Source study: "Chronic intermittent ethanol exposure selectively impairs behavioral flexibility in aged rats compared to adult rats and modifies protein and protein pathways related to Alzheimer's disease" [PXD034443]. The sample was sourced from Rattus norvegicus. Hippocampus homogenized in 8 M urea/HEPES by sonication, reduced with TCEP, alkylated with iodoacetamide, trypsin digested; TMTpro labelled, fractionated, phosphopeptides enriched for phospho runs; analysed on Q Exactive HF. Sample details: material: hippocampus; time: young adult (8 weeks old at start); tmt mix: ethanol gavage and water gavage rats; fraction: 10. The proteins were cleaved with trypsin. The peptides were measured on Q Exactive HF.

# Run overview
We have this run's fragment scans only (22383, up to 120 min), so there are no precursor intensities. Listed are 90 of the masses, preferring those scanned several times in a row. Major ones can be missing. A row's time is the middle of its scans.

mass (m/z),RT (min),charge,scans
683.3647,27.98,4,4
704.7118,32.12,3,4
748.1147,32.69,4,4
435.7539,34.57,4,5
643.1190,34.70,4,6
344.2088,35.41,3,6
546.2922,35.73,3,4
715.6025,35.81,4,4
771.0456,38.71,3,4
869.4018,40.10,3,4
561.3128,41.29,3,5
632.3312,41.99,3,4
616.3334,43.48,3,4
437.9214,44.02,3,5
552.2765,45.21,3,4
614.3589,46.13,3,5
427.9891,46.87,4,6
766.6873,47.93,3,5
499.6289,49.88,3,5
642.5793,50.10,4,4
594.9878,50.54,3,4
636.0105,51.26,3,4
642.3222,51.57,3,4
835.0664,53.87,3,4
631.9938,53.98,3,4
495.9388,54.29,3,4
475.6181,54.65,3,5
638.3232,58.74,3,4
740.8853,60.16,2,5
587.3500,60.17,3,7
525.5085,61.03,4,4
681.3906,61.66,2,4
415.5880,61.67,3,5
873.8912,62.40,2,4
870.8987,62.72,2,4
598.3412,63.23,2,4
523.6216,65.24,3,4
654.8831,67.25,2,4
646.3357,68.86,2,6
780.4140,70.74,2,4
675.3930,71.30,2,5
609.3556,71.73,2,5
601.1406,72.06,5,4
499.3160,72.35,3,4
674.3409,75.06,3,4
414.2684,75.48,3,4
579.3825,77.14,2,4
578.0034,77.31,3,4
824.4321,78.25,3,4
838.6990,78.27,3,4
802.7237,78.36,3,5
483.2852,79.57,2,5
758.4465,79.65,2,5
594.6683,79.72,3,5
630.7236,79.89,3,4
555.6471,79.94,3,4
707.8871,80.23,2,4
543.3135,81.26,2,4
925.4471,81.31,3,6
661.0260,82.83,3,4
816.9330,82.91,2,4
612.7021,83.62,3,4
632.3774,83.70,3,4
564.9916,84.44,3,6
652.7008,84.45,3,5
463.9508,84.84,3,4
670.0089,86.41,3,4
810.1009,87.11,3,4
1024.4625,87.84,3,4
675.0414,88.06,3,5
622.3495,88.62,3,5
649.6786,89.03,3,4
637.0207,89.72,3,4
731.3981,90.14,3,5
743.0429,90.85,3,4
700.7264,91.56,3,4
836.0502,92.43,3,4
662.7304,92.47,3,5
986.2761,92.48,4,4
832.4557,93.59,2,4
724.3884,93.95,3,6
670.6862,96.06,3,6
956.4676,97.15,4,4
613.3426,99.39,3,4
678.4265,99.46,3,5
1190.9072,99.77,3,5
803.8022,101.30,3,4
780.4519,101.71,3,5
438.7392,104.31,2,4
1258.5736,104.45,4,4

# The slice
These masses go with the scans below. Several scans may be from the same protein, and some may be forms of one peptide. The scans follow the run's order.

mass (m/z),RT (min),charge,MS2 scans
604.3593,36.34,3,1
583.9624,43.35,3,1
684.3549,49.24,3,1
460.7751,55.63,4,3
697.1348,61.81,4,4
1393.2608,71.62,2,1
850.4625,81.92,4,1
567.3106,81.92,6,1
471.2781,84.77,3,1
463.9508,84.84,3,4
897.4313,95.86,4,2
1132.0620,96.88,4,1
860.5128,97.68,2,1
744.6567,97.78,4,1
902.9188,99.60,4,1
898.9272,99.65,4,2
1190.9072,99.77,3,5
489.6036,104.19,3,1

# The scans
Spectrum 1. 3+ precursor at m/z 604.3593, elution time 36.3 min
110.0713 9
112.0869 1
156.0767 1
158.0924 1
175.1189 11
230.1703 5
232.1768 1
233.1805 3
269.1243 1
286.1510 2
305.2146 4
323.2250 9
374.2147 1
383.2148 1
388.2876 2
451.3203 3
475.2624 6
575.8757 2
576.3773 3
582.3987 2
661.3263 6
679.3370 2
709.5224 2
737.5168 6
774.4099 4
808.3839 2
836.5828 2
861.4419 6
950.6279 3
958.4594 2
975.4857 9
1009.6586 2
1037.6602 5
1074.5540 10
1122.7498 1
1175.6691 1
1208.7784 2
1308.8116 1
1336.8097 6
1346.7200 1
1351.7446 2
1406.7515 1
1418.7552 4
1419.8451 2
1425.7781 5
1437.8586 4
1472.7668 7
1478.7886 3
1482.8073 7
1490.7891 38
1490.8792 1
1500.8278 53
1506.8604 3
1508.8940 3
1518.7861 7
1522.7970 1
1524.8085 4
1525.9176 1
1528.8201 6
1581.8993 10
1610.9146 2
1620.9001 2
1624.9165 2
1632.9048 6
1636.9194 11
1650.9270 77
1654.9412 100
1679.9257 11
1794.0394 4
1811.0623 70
Rank 1: [TMTpro]-K[TMTpro]VNSLGETAQR [almost certain]
Marked peaks:
112.0869,Imm-R-NH3
158.0924,y1-NH3
175.1189,y1
286.1510,y2-NH3
305.2146,cleaved tag
374.2147,y3
475.2624,y4
575.8757,b5(2+)
576.3773,b5(2+) iso1
661.3263,y6
709.5224,a1
737.5168,b1
774.4099,y7
836.5828,b2
861.4419,y8
950.6279,b3
958.4594,y9-NH3
975.4857,y9
1009.6586,a4
1037.6602,b4
1074.5540,y10
1308.8116,a7
1336.8097,b7
1419.8451,b8-H2O
1437.8586,b8
1490.8792,b9-H2O
1508.8940,b9
1811.0623,prec

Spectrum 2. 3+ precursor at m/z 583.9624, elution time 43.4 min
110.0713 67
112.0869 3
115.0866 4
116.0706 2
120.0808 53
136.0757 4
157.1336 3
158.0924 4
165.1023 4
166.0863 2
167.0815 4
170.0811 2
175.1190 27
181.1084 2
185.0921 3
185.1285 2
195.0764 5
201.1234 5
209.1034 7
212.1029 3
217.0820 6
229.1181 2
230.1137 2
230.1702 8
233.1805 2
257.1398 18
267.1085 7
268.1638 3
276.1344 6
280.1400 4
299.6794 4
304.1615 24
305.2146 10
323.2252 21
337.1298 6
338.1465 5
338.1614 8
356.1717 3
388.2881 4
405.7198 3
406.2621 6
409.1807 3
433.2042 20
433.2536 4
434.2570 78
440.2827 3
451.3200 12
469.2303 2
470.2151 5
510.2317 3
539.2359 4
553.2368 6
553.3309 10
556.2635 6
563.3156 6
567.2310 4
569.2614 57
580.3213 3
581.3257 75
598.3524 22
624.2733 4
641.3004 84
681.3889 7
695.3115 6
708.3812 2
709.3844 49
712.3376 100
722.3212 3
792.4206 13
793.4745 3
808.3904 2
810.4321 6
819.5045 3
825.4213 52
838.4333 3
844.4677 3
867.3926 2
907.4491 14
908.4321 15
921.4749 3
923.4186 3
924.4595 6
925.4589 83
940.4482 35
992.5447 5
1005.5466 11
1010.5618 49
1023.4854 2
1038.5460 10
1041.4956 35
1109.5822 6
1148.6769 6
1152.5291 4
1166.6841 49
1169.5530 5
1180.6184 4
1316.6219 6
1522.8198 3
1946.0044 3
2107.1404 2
Rank 1: [TMTpro]-EFQTDLAAHEER [almost certain]
Marked peaks:
110.0713,Imm-H
112.0869,Imm-R-NH3
120.0808,Imm-F
157.1336,internal-LA-CO
158.0924,y1-NH3
175.1190,y1
181.1084,internal-AH-CO
185.1285,internal-LA
201.1234,internal-DL-CO
209.1034,internal-AH
212.1029,internal-QT-H2O
217.0820,internal-TD
229.1181,internal-DL
230.1137,internal-QT
267.1085,internal-HE
276.1344,internal-FQ
280.1400,internal-AAH
304.1615,y2
305.2146,cleaved tag
338.1465,internal-AHE
406.2621,a1
409.1807,internal-AAHE
433.2042,y3
434.2570,b1
553.2368,y4-NH3
553.3309,a2
563.3156,b2-H2O
581.3257,b2
624.2733,y5-NH3
641.3004,y5
681.3889,a3
695.3115,y6-NH3
709.3844,b3
712.3376,y6
792.4206,b4-H2O
808.3904,y7-NH3
810.4321,b4
825.4213,y7
907.4491,b5-H2O
908.4321,b5-NH3
923.4186,y8-NH3
925.4589,b5
940.4482,y8
1023.4854,y9-H2O
1038.5460,b6
1041.4956,y9
1109.5822,b7
1152.5291,y10-NH3
1169.5530,y10
1180.6184,b8
1316.6219,y11

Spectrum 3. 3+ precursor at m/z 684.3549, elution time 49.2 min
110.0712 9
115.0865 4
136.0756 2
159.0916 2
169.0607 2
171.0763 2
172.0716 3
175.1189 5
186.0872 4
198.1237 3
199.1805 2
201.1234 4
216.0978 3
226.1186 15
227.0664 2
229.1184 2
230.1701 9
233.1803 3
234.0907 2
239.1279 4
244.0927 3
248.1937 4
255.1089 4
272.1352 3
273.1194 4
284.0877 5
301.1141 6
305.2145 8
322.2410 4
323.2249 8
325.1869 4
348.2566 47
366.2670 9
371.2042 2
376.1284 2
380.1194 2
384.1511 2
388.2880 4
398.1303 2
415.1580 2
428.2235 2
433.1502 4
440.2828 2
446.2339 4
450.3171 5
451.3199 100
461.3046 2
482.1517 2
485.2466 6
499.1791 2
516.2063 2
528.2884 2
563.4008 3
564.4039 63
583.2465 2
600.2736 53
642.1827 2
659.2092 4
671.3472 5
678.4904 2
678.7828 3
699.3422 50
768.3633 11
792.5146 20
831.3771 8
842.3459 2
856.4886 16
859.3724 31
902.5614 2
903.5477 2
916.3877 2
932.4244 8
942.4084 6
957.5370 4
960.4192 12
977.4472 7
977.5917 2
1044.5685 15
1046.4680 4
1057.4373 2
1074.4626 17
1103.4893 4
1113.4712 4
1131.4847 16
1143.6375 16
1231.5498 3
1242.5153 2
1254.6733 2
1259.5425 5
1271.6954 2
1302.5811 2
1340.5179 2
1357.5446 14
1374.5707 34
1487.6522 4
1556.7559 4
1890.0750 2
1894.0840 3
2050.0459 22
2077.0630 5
Rank 1: DRVNDVC[Carbamidomethyl]TNGQDLIK[TMTpro] [almost certain]
Marked peaks:
172.0716,internal-NG
186.0872,internal-GQ
201.1234,internal-DL-CO
216.0978,internal-TN
229.1184,internal-DL
244.0927,internal-QD
255.1089,b2-NH3
272.1352,b2
273.1194,internal-TNG
301.1141,internal-GQD
305.2145,cleaved tag
371.2042,b3
376.1284,internal-C[Carbamidomethyl]TN
415.1580,internal-NGQD
433.1502,internal-C[Carbamidomethyl]TNG
451.3199,y1
485.2466,b4
564.4039,y2
583.2465,b5-NH3
600.2736,b5
671.3472,a6
678.7828,b12-H2O(2+)
699.3422,b6
792.5146,y4
831.3771,a7
842.3459,b7-NH3
859.3724,b7
902.5614,y5-H2O
903.5477,y5-NH3
932.4244,a8
942.4084,b8-H2O
960.4192,b8
977.5917,y6
1046.4680,a9
1057.4373,b9-NH3
1074.4626,b9
1103.4893,a10
1113.4712,b10-H2O
1131.4847,b10
1231.5498,a11
1242.5153,b11-NH3
1259.5425,b11
1357.5446,b12-NH3
1374.5707,b12
1487.6522,b13

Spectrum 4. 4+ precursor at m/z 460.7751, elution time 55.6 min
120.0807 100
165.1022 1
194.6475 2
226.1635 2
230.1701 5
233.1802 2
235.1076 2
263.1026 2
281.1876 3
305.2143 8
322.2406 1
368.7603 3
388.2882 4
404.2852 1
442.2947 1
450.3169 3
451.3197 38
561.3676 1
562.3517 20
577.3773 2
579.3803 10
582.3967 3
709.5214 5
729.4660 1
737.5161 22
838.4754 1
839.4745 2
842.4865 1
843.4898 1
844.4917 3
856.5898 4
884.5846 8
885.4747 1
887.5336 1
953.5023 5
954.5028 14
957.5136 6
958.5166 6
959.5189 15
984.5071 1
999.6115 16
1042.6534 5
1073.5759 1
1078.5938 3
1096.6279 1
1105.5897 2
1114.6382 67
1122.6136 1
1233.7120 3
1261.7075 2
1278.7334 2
Rank 1: [TMTpro]-K[TMTpro]FDDFQK[TMTpro] [almost certain]
Marked peaks:
120.0807,Imm-F
226.1635,y1(2+)
235.1076,internal-FD-CO
263.1026,internal-FD
305.2143,cleaved tag
451.3197,y1
561.3676,y2-H2O
562.3517,y2-NH3
579.3803,y2
709.5214,a1
737.5161,b1
856.5898,a2
884.5846,b2
999.6115,b3
1096.6279,b4-H2O
1114.6382,b4
1233.7120,a5
1261.7075,b5

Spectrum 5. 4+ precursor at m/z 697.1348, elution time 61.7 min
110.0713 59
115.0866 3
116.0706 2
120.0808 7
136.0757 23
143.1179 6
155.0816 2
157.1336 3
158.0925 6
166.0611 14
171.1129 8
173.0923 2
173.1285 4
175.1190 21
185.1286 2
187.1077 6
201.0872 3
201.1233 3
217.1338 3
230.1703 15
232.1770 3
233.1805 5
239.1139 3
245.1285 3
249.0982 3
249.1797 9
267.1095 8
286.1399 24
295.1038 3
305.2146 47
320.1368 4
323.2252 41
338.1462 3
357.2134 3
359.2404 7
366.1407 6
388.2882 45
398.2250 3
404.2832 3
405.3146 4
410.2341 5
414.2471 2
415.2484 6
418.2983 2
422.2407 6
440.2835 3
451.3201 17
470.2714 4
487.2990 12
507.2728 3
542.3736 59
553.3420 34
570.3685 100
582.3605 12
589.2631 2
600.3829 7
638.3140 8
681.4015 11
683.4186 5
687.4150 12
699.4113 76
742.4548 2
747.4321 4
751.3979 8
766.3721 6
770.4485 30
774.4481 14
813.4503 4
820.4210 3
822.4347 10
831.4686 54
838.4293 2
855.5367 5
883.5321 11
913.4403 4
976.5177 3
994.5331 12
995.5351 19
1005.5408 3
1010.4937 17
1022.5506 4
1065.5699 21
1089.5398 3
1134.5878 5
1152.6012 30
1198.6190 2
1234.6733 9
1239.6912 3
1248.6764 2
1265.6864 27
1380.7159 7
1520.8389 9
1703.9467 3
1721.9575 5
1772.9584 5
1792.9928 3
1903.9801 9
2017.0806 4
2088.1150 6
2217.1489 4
Rank 1: [TMTpro]-K[TMTpro]HEALMSDLSAYGSSIQALR [almost certain]
Marked peaks:
110.0713,Imm-H
136.0757,Imm-Y
158.0925,y1-NH3
175.1190,y1
305.2146,cleaved tag
320.1368,internal-HEA-H2O
338.1462,internal-HEA
359.2404,y3
470.2714,y4-NH3
487.2990,y4
600.3829,y5
687.4150,y6
774.4481,y7
831.4686,y8
976.5177,y9-H2O
994.5331,y9
1065.5699,y10
1134.5878,y11-H2O
1152.6012,y11
1265.6864,y12
1380.7159,y13
1520.8389,b8

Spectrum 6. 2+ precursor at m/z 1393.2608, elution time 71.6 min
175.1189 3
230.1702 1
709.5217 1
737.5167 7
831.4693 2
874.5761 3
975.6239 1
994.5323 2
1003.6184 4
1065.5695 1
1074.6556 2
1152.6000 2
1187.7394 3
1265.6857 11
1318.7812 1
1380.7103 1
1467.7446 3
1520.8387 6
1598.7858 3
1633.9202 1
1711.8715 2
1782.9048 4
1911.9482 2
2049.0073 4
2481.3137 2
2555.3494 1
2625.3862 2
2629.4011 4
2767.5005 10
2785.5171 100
The same neutral mass as scan 5, at another charge, but 10 min later. Shared peaks include scan 5's b8, y1, y8, y9, y10, y11, y12 and y13.
Rank 1: [TMTpro]-K[TMTpro]HEALMSDLSAYGSSIQALR [almost certain]
Marked peaks:
175.1189,y1
709.5217,a1
737.5167,b1
831.4693,y8
874.5761,b2
975.6239,a3
994.5323,y9
1003.6184,b3
1065.5695,y10
1074.6556,b4
1152.6000,y11
1187.7394,b5
1265.6857,y12
1318.7812,b6
1380.7103,y13
1467.7446,y14
1520.8387,b8
1598.7858,y15
1633.9202,b9
1711.8715,y16
1782.9048,y17
1911.9482,y18
2049.0073,y19
2481.3137,b18-NH3
2785.5171,prec

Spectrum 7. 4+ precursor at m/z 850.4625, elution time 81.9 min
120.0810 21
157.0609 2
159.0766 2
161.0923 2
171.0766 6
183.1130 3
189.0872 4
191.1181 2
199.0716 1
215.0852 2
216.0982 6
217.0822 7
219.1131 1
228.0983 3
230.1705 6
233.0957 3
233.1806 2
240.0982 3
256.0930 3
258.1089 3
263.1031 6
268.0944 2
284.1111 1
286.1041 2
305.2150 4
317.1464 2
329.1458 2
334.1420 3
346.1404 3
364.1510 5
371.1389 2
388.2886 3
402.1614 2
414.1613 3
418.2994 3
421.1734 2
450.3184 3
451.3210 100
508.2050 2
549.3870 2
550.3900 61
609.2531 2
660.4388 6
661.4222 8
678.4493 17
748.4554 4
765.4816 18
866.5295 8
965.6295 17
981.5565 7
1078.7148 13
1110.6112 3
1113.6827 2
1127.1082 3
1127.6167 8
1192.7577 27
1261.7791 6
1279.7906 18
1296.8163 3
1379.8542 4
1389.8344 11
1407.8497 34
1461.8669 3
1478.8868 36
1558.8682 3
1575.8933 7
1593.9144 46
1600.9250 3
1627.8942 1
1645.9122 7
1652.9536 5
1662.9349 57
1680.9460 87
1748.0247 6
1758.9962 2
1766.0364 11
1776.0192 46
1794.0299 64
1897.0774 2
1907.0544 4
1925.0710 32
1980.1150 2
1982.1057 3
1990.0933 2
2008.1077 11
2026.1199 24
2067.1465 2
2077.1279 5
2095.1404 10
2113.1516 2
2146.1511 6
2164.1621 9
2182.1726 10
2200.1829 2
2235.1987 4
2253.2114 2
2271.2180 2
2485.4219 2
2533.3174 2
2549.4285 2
Rank 1: [TMTpro]-LK[TMTpro]DLNSQADSLMTSSAFDTSQVK[TMTpro] [almost certain]
Marked peaks:
120.0810,Imm-F
159.0766,internal-SA
161.0923,internal-TS-CO
171.0766,internal-TS-H2O
189.0872,internal-TS
191.1181,internal-AF-CO
199.0716,internal-DT-H2O
215.0852,internal-MT-H2O
216.0982,internal-SQ
217.0822,internal-DT
219.1131,internal-AF
233.0957,internal-MT
263.1031,internal-FD
305.2150,cleaved tag
317.1464,internal-TSQ
334.1420,internal-AFD
346.1404,internal-FDT-H2O
364.1510,internal-FDT
402.1614,internal-SQAD
418.2994,b1
421.1734,internal-SAFD
451.3210,y1
550.3900,y2
660.4388,y3-H2O
661.4222,y3-NH3
678.4493,y3
748.4554,y4-NH3
765.4816,y4
866.5295,y5
965.6295,b3
981.5565,y6
1078.7148,b4
1110.6112,y7-H2O
1127.1082,b16-H2O(2+)
1127.6167,b16-H2O(2+) iso1
1192.7577,b5
1261.7791,b6-H2O
1279.7906,b6
1379.8542,a7
1389.8344,b7-H2O
1407.8497,b7
1461.8669,b8-NH3
1478.8868,b8
1575.8933,b9-H2O
1593.9144,b9
1652.9536,a10
1662.9349,b10-H2O
1680.9460,b10
1766.0364,a11
1776.0192,b11-H2O
1794.0299,b11
1897.0774,a12
1907.0544,b12-H2O
1925.0710,b12
2008.1077,b13-H2O
2026.1199,b13
2095.1404,b14-H2O
2113.1516,b14
2182.1726,b15-H2O
2200.1829,b15
2253.2114,b16-H2O
2271.2180,b16
2533.3174,b18

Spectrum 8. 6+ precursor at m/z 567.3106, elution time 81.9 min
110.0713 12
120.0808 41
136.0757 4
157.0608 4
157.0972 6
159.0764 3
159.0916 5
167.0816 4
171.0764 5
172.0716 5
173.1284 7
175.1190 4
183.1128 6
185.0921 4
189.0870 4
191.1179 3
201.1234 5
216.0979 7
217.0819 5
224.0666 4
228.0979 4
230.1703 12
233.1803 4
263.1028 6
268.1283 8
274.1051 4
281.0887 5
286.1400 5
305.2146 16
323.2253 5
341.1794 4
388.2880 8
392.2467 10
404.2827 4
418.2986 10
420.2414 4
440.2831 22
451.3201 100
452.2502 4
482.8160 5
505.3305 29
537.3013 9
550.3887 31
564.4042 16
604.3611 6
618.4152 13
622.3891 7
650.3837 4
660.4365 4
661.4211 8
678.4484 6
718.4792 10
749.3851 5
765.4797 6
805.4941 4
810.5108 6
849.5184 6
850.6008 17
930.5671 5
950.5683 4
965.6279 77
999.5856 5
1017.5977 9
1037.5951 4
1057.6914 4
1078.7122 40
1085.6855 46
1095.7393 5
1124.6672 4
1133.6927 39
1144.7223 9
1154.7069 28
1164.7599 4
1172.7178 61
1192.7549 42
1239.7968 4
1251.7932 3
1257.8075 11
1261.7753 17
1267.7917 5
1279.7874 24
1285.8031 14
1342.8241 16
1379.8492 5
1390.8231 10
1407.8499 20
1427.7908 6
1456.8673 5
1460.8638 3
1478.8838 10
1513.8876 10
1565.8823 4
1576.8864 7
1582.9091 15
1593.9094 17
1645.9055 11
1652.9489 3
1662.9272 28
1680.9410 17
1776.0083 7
Same neutral mass as scan 7, in a different charge state and at about the same time. The peaks in common include scan 7's b7, b8, b9, b10, y1, y2, y3 and y4.
Rank 1: [TMTpro]-LK[TMTpro]DLNSQADSLMTSSAFDTSQVK[TMTpro] [almost certain]
Marked peaks:
120.0808,Imm-F
159.0764,internal-SA
171.0764,internal-TS-H2O
173.1284,internal-SL-CO
183.1128,internal-SL-H2O
189.0870,internal-TS
201.1234,internal-SL
216.0979,internal-SQ
217.0819,internal-DT
263.1028,internal-FD
274.1051,internal-ADS
305.2146,cleaved tag
418.2986,b1
451.3201,y1
550.3887,y2
660.4365,y3-H2O
661.4211,y3-NH3
678.4484,y3
765.4797,y4
850.6008,b2
965.6279,b3
1078.7122,b4
1164.7599,a5
1192.7549,b5
1251.7932,a6
1261.7753,b6-H2O
1279.7874,b6
1379.8492,a7
1390.8231,b7-NH3
1407.8499,b7
1460.8638,b8-H2O
1478.8838,b8
1576.8864,b9-NH3
1593.9094,b9
1652.9489,a10
1662.9272,b10-H2O
1680.9410,b10
1776.0083,b11-H2O

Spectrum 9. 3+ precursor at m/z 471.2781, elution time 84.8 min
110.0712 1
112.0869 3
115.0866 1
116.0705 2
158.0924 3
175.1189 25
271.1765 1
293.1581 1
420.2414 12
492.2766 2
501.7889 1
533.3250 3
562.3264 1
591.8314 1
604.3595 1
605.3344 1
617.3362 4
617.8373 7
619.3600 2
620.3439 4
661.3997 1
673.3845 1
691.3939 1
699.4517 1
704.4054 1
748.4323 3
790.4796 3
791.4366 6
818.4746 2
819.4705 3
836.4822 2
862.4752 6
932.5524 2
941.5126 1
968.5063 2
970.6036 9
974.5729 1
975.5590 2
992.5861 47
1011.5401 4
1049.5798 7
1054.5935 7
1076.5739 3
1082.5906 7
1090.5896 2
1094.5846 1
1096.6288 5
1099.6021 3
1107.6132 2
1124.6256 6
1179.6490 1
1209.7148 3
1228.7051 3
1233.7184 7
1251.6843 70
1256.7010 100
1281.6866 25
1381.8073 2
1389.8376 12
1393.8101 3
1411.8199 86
Rank 1: not identified

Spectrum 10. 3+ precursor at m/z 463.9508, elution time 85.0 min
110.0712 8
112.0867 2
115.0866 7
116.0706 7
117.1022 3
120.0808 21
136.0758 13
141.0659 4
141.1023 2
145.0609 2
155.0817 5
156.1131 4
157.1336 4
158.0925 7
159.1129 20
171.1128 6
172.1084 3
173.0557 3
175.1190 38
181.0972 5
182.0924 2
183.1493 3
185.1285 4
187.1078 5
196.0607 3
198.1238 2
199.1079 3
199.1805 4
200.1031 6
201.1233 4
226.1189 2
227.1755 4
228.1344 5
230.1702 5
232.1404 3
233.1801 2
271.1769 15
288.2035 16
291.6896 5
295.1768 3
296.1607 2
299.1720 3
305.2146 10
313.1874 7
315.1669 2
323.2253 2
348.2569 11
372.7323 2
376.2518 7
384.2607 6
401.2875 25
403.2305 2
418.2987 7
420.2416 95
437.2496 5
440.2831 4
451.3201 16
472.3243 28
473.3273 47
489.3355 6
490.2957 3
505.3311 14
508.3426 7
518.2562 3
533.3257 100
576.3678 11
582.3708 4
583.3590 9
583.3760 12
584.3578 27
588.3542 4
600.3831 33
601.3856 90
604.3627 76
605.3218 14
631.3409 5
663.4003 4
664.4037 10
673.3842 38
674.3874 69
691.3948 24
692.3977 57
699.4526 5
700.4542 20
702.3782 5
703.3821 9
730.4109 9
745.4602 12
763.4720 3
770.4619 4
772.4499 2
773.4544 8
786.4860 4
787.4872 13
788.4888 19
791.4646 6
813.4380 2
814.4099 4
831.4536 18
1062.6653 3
Rank 1: [TMTpro]-DLASVQALLR [almost certain]
Marked peaks:
112.0867,Imm-R-NH3
157.1336,internal-LA-CO
158.0925,y1-NH3
159.1129,internal-SV-CO
172.1084,internal-QA-CO
175.1190,y1
185.1285,internal-LA
187.1078,internal-SV
199.1805,internal-LL-CO
200.1031,internal-QA
227.1755,internal-LL
228.1344,internal-VQ
271.1769,y2-NH3
288.2035,y2
299.1720,internal-VQA
305.2146,cleaved tag
313.1874,internal-QAL
315.1669,internal-SVQ
384.2607,y3-NH3
401.2875,y3
420.2416,b1
472.3243,y4
505.3311,a2
533.3257,b2
576.3678,a3
583.3590,y5-NH3
600.3831,y5
604.3627,b3
663.4003,a4
673.3842,b4-H2O
691.3948,b4
699.4526,y6
772.4499,b5-H2O
786.4860,y7

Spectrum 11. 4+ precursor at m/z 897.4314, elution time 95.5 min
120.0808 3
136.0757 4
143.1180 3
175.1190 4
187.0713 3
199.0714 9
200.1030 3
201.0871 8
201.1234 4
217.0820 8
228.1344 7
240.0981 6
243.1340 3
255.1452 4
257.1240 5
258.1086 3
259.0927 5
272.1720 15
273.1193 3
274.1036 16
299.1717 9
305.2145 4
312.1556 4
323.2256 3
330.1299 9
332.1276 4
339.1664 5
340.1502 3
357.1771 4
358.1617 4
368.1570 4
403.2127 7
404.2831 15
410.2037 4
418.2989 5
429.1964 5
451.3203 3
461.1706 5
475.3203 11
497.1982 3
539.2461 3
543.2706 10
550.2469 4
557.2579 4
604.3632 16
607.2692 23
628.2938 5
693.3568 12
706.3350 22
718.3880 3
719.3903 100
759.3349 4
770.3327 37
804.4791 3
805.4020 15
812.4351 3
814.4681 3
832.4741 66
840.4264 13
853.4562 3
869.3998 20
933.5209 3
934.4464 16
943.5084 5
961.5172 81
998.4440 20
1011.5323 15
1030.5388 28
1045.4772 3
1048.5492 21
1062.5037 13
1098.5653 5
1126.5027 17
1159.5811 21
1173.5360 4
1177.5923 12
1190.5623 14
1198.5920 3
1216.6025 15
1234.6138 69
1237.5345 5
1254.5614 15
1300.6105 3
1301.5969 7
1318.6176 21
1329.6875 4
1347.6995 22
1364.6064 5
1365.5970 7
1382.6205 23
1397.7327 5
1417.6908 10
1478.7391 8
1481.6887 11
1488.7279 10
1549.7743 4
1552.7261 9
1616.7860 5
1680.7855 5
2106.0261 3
Rank 1: [TMTpro]-VAEDLESEGLMAEEVQAVQQQEVYGM[Oxidation]MPR [highly likely]; alternatively [TMTpro]-VAEDLESEGLMAEEVQAVQQQEVYGMM[Oxidation]PR [less likely]
Too few site-determining ions to place the modification firmly.
Marked peaks for the leading candidate:
136.0757,Imm-Y
175.1190,y1
187.0713,internal-EG
199.0714,internal-ES-H2O
200.1030,internal-QA
201.0871,internal-AE
217.0820,internal-ES
228.1344,internal-VQ
240.0981,internal-QE-H2O
243.1340,internal-LE
255.1452,y2-NH3
257.1240,internal-QQ
258.1086,internal-QE
259.0927,internal-EE
272.1720,y2
274.1036,internal-SEG
299.1717,internal-VQA
305.2145,cleaved tag
330.1299,internal-AEE
332.1276,internal-MAE
339.1664,internal-EVQ-H2O
340.1502,internal-EDL-H2O
357.1771,internal-EVQ
358.1617,internal-EDL
403.2127,y3
404.2831,b1
429.1964,internal-AEDL
461.1706,internal-MAEE
475.3203,b2
543.2706,y5-CH4SO
550.2469,y4
604.3632,b3
607.2692,y5
706.3350,y6-CH4SO
719.3903,b4
770.3327,y6
804.4791,a5
805.4020,y7-CH4SO
814.4681,b5-H2O
832.4741,b5
869.3998,y7
933.5209,a6
934.4464,y8-CH4SO
943.5084,b6-H2O
961.5172,b6
998.4440,y8
1030.5388,b7-H2O
1048.5492,b7
1062.5037,y9-CH4SO
1126.5027,y9
1159.5811,b8-H2O
1177.5923,b8
1190.5623,y10-CH4SO
1216.6025,b9-H2O
1234.6138,b9
1237.5345,y10-NH3
1254.5614,y10
1318.6176,y11-CH4SO
1329.6875,b10-H2O
1347.6995,b10
1364.6064,y11-H2O
1365.5970,y11-NH3
1382.6205,y11
1417.6908,y12-CH4SO
1478.7391,b11
1481.6887,y12
1488.7279,y13-CH4SO
1549.7743,b12
1552.7261,y13
1616.7860,y14-CH4SO
1680.7855,y14
2106.0261,b17

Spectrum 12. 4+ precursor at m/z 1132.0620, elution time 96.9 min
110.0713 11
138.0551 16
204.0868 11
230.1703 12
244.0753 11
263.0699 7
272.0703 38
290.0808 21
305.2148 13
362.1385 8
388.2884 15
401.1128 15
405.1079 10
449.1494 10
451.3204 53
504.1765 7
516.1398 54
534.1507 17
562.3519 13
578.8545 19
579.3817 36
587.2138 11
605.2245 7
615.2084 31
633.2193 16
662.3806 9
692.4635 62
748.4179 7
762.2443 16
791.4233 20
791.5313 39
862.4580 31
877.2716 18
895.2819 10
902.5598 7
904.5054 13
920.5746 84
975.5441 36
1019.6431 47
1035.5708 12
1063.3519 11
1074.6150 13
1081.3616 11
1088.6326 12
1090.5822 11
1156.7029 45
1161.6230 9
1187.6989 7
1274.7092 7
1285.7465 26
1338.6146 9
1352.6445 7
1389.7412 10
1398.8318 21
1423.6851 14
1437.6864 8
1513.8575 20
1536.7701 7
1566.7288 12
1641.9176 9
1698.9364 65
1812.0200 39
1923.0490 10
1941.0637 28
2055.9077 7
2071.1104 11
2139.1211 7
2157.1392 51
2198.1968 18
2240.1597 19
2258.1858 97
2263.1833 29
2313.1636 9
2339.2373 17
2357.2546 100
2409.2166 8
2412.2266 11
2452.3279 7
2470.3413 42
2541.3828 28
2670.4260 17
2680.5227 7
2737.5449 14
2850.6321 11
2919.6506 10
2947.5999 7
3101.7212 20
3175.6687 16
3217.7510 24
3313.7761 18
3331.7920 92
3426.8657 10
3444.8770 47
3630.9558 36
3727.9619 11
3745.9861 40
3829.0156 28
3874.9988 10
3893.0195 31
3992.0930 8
Rank 1: EC[Carbamidomethyl]EDVM[Oxidation]DWINDK[TMTpro]EAIVTSEELGQDLEHVEVLQK[TMTpro] [almost certain]
Marked peaks:
110.0713,Imm-H
263.0699,internal-M[Oxidation]D
272.0703,b2-H2O
290.0808,b2
305.2148,cleaved tag
362.1385,internal-DVM[Oxidation]
401.1128,b3-H2O
405.1079,internal-C[Carbamidomethyl]ED
449.1494,internal-M[Oxidation]DW
451.3204,y1
504.1765,internal-C[Carbamidomethyl]EDV
516.1398,b4-H2O
534.1507,b4
562.3519,y2-NH3
578.8545,y7(2+)
579.3817,y2
605.2245,a5
615.2084,b5-H2O
633.2193,b5
662.3806,internal-NDK[TMTpro]
692.4635,y3
748.4179,internal-DK[TMTpro]EA
762.2443,b6-H2O
791.4233,internal-NDK[TMTpro]E
791.5313,y4
877.2716,b7-H2O
895.2819,b7
902.5598,y5-H2O
920.5746,y5
1019.6431,y6
1063.3519,b8-H2O
1081.3616,b8
1156.7029,y7
1285.7465,y8
1398.8318,y9
1513.8575,y10
1641.9176,y11
1698.9364,y12
1812.0200,y13
1923.0490,y14-H2O
1941.0637,y14
2055.9077,b14
2139.1211,y16-H2O
2157.1392,y16
2240.1597,y17-H2O
2258.1858,y17
2339.2373,y18-H2O
2357.2546,y18
2452.3279,y19-H2O
2470.3413,y19
2541.3828,y20
2670.4260,y21
3217.7510,y23
3313.7761,y24-H2O
3331.7920,y24
3426.8657,y25-H2O
3444.8770,y25
3630.9558,y26
3727.9619,y27-H2O
3745.9861,y27
3829.0156,y28-CH4SO
3874.9988,y28-H2O
3893.0195,y28
3992.0930,y29

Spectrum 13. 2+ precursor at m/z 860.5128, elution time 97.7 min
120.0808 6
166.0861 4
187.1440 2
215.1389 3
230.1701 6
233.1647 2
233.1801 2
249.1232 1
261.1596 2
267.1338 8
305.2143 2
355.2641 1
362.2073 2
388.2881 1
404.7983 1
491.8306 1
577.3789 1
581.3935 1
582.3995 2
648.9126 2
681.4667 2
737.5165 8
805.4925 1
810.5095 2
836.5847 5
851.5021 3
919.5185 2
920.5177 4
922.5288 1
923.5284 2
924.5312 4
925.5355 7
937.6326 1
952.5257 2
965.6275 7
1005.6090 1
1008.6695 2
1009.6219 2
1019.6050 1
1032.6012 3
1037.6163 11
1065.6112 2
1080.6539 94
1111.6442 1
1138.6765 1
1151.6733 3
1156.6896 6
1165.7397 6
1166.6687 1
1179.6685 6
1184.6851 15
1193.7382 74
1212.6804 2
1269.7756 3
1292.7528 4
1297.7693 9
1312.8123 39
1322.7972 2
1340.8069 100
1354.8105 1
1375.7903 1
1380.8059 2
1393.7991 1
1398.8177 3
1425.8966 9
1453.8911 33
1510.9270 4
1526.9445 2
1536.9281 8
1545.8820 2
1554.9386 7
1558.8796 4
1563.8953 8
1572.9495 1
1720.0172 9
Rank 1: [TMTpro]-K[TMTpro]VEDLFLTF [almost certain]
Marked peaks:
120.0808,Imm-F
166.0861,y1
187.1440,internal-LT-CO
215.1389,internal-LT
233.1647,internal-LF-CO
249.1232,y2-H2O
261.1596,internal-LF
267.1338,y2
305.2143,cleaved tag
362.2073,y3-H2O
737.5165,b1
836.5847,b2
851.5021,prec-H2O(2+)
937.6326,a3
965.6275,b3
1080.6539,b4
1165.7397,a5
1193.7382,b5
1312.8123,a6
1322.7972,b6-H2O
1340.8069,b6
1425.8966,a7
1453.8911,b7
1526.9445,a8
1536.9281,b8-H2O
1554.9386,b8
1720.0172,prec

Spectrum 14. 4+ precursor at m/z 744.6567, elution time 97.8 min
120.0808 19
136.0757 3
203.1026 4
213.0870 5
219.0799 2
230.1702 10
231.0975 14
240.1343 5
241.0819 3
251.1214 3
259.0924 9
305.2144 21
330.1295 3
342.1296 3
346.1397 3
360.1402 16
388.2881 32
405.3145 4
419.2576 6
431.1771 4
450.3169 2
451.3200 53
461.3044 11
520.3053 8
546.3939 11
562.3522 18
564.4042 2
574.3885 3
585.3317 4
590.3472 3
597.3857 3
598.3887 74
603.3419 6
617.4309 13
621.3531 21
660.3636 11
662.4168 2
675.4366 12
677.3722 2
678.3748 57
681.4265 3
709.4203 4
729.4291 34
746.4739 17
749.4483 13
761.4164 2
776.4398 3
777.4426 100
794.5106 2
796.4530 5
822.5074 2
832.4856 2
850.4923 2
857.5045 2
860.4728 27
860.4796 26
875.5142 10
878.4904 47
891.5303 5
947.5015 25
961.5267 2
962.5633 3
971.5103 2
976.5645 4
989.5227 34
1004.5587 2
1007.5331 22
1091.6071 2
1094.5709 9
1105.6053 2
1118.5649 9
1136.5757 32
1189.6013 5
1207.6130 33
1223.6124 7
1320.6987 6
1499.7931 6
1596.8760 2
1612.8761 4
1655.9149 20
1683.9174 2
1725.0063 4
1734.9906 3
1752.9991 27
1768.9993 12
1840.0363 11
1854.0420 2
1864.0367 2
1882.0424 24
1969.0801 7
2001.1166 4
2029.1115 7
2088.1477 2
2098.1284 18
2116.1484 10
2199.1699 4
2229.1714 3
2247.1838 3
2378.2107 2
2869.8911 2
Rank 1: [TMTpro]-NTTGVTEEALK[TMTpro]EFSMMFK[TMTpro] [almost certain]
Marked peaks:
120.0808,Imm-F
203.1026,internal-TT
213.0870,internal-TE-H2O
219.0799,internal-SM
231.0975,internal-TE
241.0819,internal-EE-H2O
259.0924,internal-EE
305.2144,cleaved tag
330.1295,internal-EEA
342.1296,internal-TEE-H2O
360.1402,internal-TEE
419.2576,b1
431.1771,internal-TEEA
451.3200,y1
520.3053,b2
546.3939,internal-LK[TMTpro]
562.3522,internal-K[TMTpro]E
598.3887,y2
603.3419,b3-H2O
617.4309,internal-ALK[TMTpro]
621.3531,b3
660.3636,b4-H2O
675.4366,internal-LK[TMTpro]E
678.3748,b4
709.4203,internal-K[TMTpro]EF
729.4291,y3
746.4739,internal-EALK[TMTpro]
749.4483,a5
777.4426,b5
796.4530,internal-K[TMTpro]EFS
822.5074,internal-LK[TMTpro]EF
850.4923,a6
860.4728,y4
860.4796,b6-H2O
878.4904,b6
947.5015,y5
989.5227,b7-H2O
1007.5331,b7
1094.5709,y6
1118.5649,b8-H2O
1136.5757,b8
1207.6130,b9
1223.6124,y7
1320.6987,b10
1655.9149,y8
1725.0063,a11
1734.9906,b11-H2O
1752.9991,b11
1768.9993,y9
1840.0363,y10
1854.0420,a12
1864.0367,b12-H2O
1882.0424,b12
1969.0801,y11
2001.1166,a13
2029.1115,b13
2088.1477,a14
2098.1284,y12
2116.1484,b14
2199.1699,y13
2229.1714,b15-H2O
2247.1838,b15
2378.2107,b16

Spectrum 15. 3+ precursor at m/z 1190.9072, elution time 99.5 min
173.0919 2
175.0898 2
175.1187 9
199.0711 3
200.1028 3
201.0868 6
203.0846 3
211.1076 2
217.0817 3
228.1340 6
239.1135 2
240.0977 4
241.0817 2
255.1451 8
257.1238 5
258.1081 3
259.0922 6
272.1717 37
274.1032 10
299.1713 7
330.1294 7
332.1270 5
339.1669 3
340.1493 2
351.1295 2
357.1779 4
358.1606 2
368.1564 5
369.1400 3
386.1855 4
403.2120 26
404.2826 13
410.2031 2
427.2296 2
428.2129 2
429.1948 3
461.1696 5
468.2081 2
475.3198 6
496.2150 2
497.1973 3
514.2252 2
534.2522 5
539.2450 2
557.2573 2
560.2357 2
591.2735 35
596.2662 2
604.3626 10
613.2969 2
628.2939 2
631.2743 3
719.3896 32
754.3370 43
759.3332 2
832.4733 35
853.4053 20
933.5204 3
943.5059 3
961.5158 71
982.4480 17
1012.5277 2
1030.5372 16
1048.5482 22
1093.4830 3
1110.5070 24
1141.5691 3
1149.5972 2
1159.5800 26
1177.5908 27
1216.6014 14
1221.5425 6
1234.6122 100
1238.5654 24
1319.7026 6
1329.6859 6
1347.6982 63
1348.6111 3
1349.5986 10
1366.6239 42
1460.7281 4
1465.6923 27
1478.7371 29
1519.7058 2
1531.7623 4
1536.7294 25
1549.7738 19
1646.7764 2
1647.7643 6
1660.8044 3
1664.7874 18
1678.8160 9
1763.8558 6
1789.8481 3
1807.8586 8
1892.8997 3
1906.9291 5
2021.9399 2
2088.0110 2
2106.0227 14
Against scan 11, the neutral mass is about 16.00 Da lighter. Shared peaks include that scan's b9, b10, b11, b12, b17, y1, y2 and y3. Shifted by that mass: scan 11's y4 to 534.2522, y5 to 591.2735, y6 to 754.3370, y7 to 853.4053, y8 to 982.4480.
Rank 1: [TMTpro]-VAEDLESEGLMAEEVQAVQQQEVYGMMPR [almost certain]
Marked peaks:
173.0919,internal-AE-CO
175.0898,internal-MA-CO
175.1187,y1
199.0711,internal-ES-H2O
200.1028,internal-QA
201.0868,internal-AE
203.0846,internal-MA
217.0817,internal-ES
228.1340,internal-VQ
240.0977,internal-QE-H2O
241.0817,internal-EE-H2O
255.1451,y2-NH3
257.1238,internal-QQ
258.1081,internal-QE
259.0922,internal-EE
272.1717,y2
274.1032,internal-SEG
299.1713,internal-VQA
330.1294,internal-AEE
332.1270,internal-MAE
339.1669,internal-EVQ-H2O
340.1493,internal-EDL-H2O
357.1779,internal-EVQ
358.1606,internal-EDL
386.1855,y3-NH3
403.2120,y3
404.2826,b1
427.2296,internal-QAVQ
428.2129,internal-EVQA
429.1948,internal-AEDL
461.1696,internal-MAEE
475.3198,b2
514.2252,internal-QQQE
534.2522,y4
591.2735,y5
604.3626,b3
719.3896,b4
754.3370,y6
832.4733,b5
853.4053,y7
933.5204,a6
943.5059,b6-H2O
961.5158,b6
982.4480,y8
1030.5372,b7-H2O
1048.5482,b7
1093.4830,y9-NH3
1110.5070,y9
1149.5972,a8
1159.5800,b8-H2O
1177.5908,b8
1216.6014,b9-H2O
1221.5425,y10-NH3
1234.6122,b9
1238.5654,y10
1319.7026,a10
1329.6859,b10-H2O
1347.6982,b10
1348.6111,y11-H2O
1349.5986,y11-NH3
1366.6239,y11
1460.7281,b11-H2O
1465.6923,y12
1478.7371,b11
1519.7058,y13-NH3
1531.7623,b12-H2O
1536.7294,y13
1549.7738,b12
1646.7764,y14-H2O
1647.7643,y14-NH3
1660.8044,b13-H2O
1664.7874,y14
1678.8160,b13
1763.8558,y15
1789.8481,b14-H2O
1807.8586,b14
1892.8997,y16
1906.9291,b15
2021.9399,y17
2088.0110,b17-H2O
2106.0227,b17

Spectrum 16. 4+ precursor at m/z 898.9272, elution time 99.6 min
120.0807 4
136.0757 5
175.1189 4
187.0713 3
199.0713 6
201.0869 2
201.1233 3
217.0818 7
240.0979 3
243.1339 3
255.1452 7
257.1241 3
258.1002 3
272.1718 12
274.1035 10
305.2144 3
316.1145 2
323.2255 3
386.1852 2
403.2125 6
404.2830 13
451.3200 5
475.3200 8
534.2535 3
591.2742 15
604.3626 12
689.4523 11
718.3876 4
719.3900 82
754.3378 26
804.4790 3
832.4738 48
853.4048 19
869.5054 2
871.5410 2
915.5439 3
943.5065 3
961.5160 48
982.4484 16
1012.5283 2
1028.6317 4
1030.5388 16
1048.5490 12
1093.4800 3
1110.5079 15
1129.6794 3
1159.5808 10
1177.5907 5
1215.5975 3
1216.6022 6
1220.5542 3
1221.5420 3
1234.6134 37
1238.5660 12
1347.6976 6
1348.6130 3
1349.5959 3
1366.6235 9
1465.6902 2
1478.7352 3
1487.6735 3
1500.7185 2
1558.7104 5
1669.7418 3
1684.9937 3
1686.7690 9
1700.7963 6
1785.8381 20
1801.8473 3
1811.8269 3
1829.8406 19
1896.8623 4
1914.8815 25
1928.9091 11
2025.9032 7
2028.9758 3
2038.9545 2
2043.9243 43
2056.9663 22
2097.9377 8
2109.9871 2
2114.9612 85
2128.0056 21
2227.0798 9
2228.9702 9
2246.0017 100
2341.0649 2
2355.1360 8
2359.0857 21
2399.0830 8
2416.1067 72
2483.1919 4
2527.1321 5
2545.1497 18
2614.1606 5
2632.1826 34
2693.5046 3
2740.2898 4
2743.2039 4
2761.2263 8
Against scan 15, the neutral mass is about 21.98 Da heavier. Recurring here: that scan's y5, y6, y7, y8, y9, y10, y11 and y12. Moved by the same mass: that scan's b14 to 1829.8406, b15 to 1928.9091, b17 to 2128.0056, y16 to 1914.8815, y17 to 2043.9243.
Rank 1: [TMTpro]-VAEDLESEGLMAEEVQAVQQQEVYGMMPR + a sodium ion in place of a proton (+21.982 Da) (site open) [highly likely]
Marked peaks:
136.0757,Imm-Y
175.1189,y1
187.0713,internal-EG
199.0713,internal-ES-H2O
201.0869,internal-AE
217.0818,internal-ES
243.1339,internal-LE
255.1452,y2-NH3
257.1241,internal-QQ
272.1718,y2
274.1035,internal-SEG
305.2144,cleaved tag
316.1145,internal-AED
386.1852,y3-NH3
403.2125,y3
404.2830,b1
475.3200,b2
534.2535,y4
591.2742,y5
604.3626,b3
719.3900,b4
754.3378,y6
804.4790,a5
832.4738,b5
853.4048,y7
943.5065,b6-H2O
961.5160,b6
982.4484,y8
1030.5388,b7-H2O
1048.5490,b7
1093.4800,y9-NH3
1110.5079,y9
1159.5808,b8-H2O
1177.5907,b8
1216.6022,b9-H2O
1220.5542,y10-H2O
1221.5420,y10-NH3
1234.6134,b9
1238.5660,y10
1347.6976,b10
1348.6130,y11-H2O
1349.5959,y11-NH3
1366.6235,y11
1465.6902,y12
1478.7352,b11
1801.8473,a14
1811.8269,b14-H2O
1829.8406,b14
1896.8623,y16-H2O
1914.8815,y16
1928.9091,b15
2025.9032,y17-H2O
2028.9758,a16
2038.9545,b16-H2O
2043.9243,y17
2056.9663,b16
2097.9377,y18-NH3
2109.9871,b17-H2O
2114.9612,y18
2128.0056,b17
2227.0798,b18
2228.9702,y19-NH3
2246.0017,y19
2341.0649,y20-H2O
2355.1360,b19
2359.0857,y20
2399.0830,y21-NH3
2416.1067,y21
2483.1919,b20
2527.1321,y22-H2O
2545.1497,y22
2614.1606,y23-H2O
2632.1826,y23
2740.2898,b22
2743.2039,y24-H2O
2761.2263,y24

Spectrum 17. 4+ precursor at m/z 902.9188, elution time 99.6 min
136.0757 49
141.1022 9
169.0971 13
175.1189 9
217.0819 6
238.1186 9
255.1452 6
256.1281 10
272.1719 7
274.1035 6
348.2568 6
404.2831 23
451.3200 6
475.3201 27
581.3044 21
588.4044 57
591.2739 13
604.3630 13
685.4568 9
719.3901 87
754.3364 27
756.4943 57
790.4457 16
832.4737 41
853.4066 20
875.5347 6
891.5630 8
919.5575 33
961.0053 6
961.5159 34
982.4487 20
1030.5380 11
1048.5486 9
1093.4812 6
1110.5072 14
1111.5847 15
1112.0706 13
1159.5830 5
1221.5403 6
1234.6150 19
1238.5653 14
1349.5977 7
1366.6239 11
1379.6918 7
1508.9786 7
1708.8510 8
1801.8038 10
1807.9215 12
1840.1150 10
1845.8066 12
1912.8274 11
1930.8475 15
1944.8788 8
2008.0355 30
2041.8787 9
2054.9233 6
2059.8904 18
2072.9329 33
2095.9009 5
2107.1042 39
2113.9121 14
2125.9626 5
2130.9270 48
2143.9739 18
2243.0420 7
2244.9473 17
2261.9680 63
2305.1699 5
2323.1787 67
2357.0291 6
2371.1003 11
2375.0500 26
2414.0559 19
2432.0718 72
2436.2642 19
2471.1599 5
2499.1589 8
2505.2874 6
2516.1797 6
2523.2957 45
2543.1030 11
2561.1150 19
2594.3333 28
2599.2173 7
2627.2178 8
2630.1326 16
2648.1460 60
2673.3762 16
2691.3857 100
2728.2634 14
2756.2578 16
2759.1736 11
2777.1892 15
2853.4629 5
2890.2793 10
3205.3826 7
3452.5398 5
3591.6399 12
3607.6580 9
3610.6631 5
Against scan 15, the neutral mass is about 37.95 Da heavier. Shared peaks include scan 15's y2, y5, y6, y7, y8, y9, y10 and y11. Moved by the same mass: scan 15's b14 to 1845.8066, b15 to 1944.8788, b17 to 2143.9739, y16 to 1930.8475, y17 to 2059.8904.
Rank 1: [TMTpro]-VAEDLESEGLMAEEVQAVQQQEVYGMMPR, carrying a calcium ion in place of two protons (+37.947 Da) at an undetermined site [highly likely]
Marked peaks:
136.0757,Imm-Y
175.1189,y1
217.0819,internal-ES
255.1452,y2-NH3
272.1719,y2
274.1035,internal-SEG
404.2831,b1
475.3201,b2
591.2739,y5
604.3630,b3
719.3901,b4
754.3364,y6
832.4737,b5
853.4066,y7
961.5159,b6
982.4487,y8
1030.5380,b7-H2O
1048.5486,b7
1093.4812,y9-NH3
1110.5072,y9
1159.5830,b8-H2O
1221.5403,y10-NH3
1234.6150,b9
1238.5653,y10
1349.5977,y11-NH3
1366.6239,y11
1845.8066,b14
1912.8274,y16-H2O
1930.8475,y16
1944.8788,b15
2041.8787,y17-H2O
2054.9233,b16-H2O
2059.8904,y17
2072.9329,b16
2113.9121,y18-NH3
2125.9626,b17-H2O
2130.9270,y18
2143.9739,b17
2243.0420,b18
2244.9473,y19-NH3
2261.9680,y19
2357.0291,y20-H2O
2371.1003,b19
2375.0500,y20
2414.0559,y21-H2O
2432.0718,y21
2471.1599,a20
2499.1589,b20
2543.1030,y22-H2O
2561.1150,y22
2599.2173,a21
2627.2178,b21
2630.1326,y23-H2O
2648.1460,y23
2728.2634,a22
2756.2578,b22
2759.1736,y24-H2O
2777.1892,y24
2890.2793,y25
3205.3826,y28

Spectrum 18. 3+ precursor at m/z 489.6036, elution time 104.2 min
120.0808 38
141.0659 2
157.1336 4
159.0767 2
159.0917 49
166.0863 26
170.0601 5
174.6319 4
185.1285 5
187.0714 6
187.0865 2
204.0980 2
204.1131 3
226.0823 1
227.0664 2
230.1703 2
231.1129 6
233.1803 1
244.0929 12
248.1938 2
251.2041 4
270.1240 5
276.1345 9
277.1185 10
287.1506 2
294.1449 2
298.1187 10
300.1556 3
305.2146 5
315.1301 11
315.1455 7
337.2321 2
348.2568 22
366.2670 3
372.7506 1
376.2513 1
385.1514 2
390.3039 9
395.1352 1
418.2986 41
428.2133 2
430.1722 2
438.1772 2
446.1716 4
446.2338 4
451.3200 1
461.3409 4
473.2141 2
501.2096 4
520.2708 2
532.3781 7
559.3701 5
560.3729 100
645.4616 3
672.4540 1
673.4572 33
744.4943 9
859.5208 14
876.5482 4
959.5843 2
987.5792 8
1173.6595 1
Rank 1: [TMTpro]-LAALADQWQF [almost certain]
Marked peaks:
120.0808,Imm-F
157.1336,internal-AL-CO
159.0767,internal-AD-CO
159.0917,Imm-W
166.0863,y1
185.1285,internal-AL
187.0714,internal-AD
244.0929,internal-DQ
276.1345,y2-H2O
277.1185,y2-NH3
287.1506,internal-QW-CO
294.1449,y2
300.1556,internal-LAD
305.2146,cleaved tag
315.1301,internal-ADQ
315.1455,internal-QW
390.3039,a1
418.2986,b1
428.2133,internal-LADQ
430.1722,internal-DQW
461.3409,a2
501.2096,internal-ADQW
532.3781,a3
560.3729,b3
645.4616,a4
673.4572,b4
744.4943,b5
859.5208,b6
959.5843,a7
987.5792,b7
1173.6595,b8

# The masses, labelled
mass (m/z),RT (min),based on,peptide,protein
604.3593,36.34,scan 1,[TMTpro]-K[TMTpro]VNSLGETAQR,Sptan1
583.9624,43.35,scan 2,[TMTpro]-EFQTDLAAHEER,Sptan1
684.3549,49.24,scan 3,DRVNDVC[Carbamidomethyl]TNGQDLIK[TMTpro],Sptan1
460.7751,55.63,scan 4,[TMTpro]-K[TMTpro]FDDFQK[TMTpro],Sptan1
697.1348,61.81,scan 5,[TMTpro]-K[TMTpro]HEALMSDLSAYGSSIQALR,Sptan1
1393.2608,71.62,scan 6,[TMTpro]-K[TMTpro]HEALMSDLSAYGSSIQALR,Sptan1
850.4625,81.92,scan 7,[TMTpro]-LK[TMTpro]DLNSQADSLMTSSAFDTSQVK[TMTpro],Sptan1
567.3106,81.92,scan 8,[TMTpro]-LK[TMTpro]DLNSQADSLMTSSAFDTSQVK[TMTpro],Sptan1
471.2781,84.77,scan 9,unknown,-
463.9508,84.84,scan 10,[TMTpro]-DLASVQALLR,Sptan1
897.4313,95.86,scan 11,[TMTpro]-VAEDLESEGLMAEEVQAVQQQEVYGM[Oxidation]MPR (site uncertain),Sptan1
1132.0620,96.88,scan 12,EC[Carbamidomethyl]EDVM[Oxidation]DWINDK[TMTpro]EAIVTSEELGQDLEHVEVLQK[TMTpro],Sptan1
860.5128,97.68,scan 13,[TMTpro]-K[TMTpro]VEDLFLTF,Sptan1
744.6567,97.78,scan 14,[TMTpro]-NTTGVTEEALK[TMTpro]EFSMMFK[TMTpro],Sptan1
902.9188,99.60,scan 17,"[TMTpro]-VAEDLESEGLMAEEVQAVQQQEVYGMMPR and a calcium ion in place of two protons (+37.947 Da), position not fixed by the fragments",Sptan1
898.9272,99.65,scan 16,[TMTpro]-VAEDLESEGLMAEEVQAVQQQEVYGMMPR with a sodium ion in place of a proton (+21.982 Da) (unlocalised),Sptan1
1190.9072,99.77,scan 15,[TMTpro]-VAEDLESEGLMAEEVQAVQQQEVYGMMPR,Sptan1
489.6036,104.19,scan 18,[TMTpro]-LAALADQWQF,Sptan1

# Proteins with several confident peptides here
- Scans 1, 2, 3, 4, 5, 6, 7, 8, 10, 11, 12, 13, 14, 15, 16, 17 and 18: 12 peptides of Spectrin alpha chain, non-erythrocytic 1 (Sptan1, P16086). These scans cover residues 157-189, 193-204, 286-295, 931-950, 1132-1138, 1153-1181, 1288-1298, 1633-1642, 1714-1736, 1924-1938, 2088-2096 and 2316-2333 of its 2472 residues.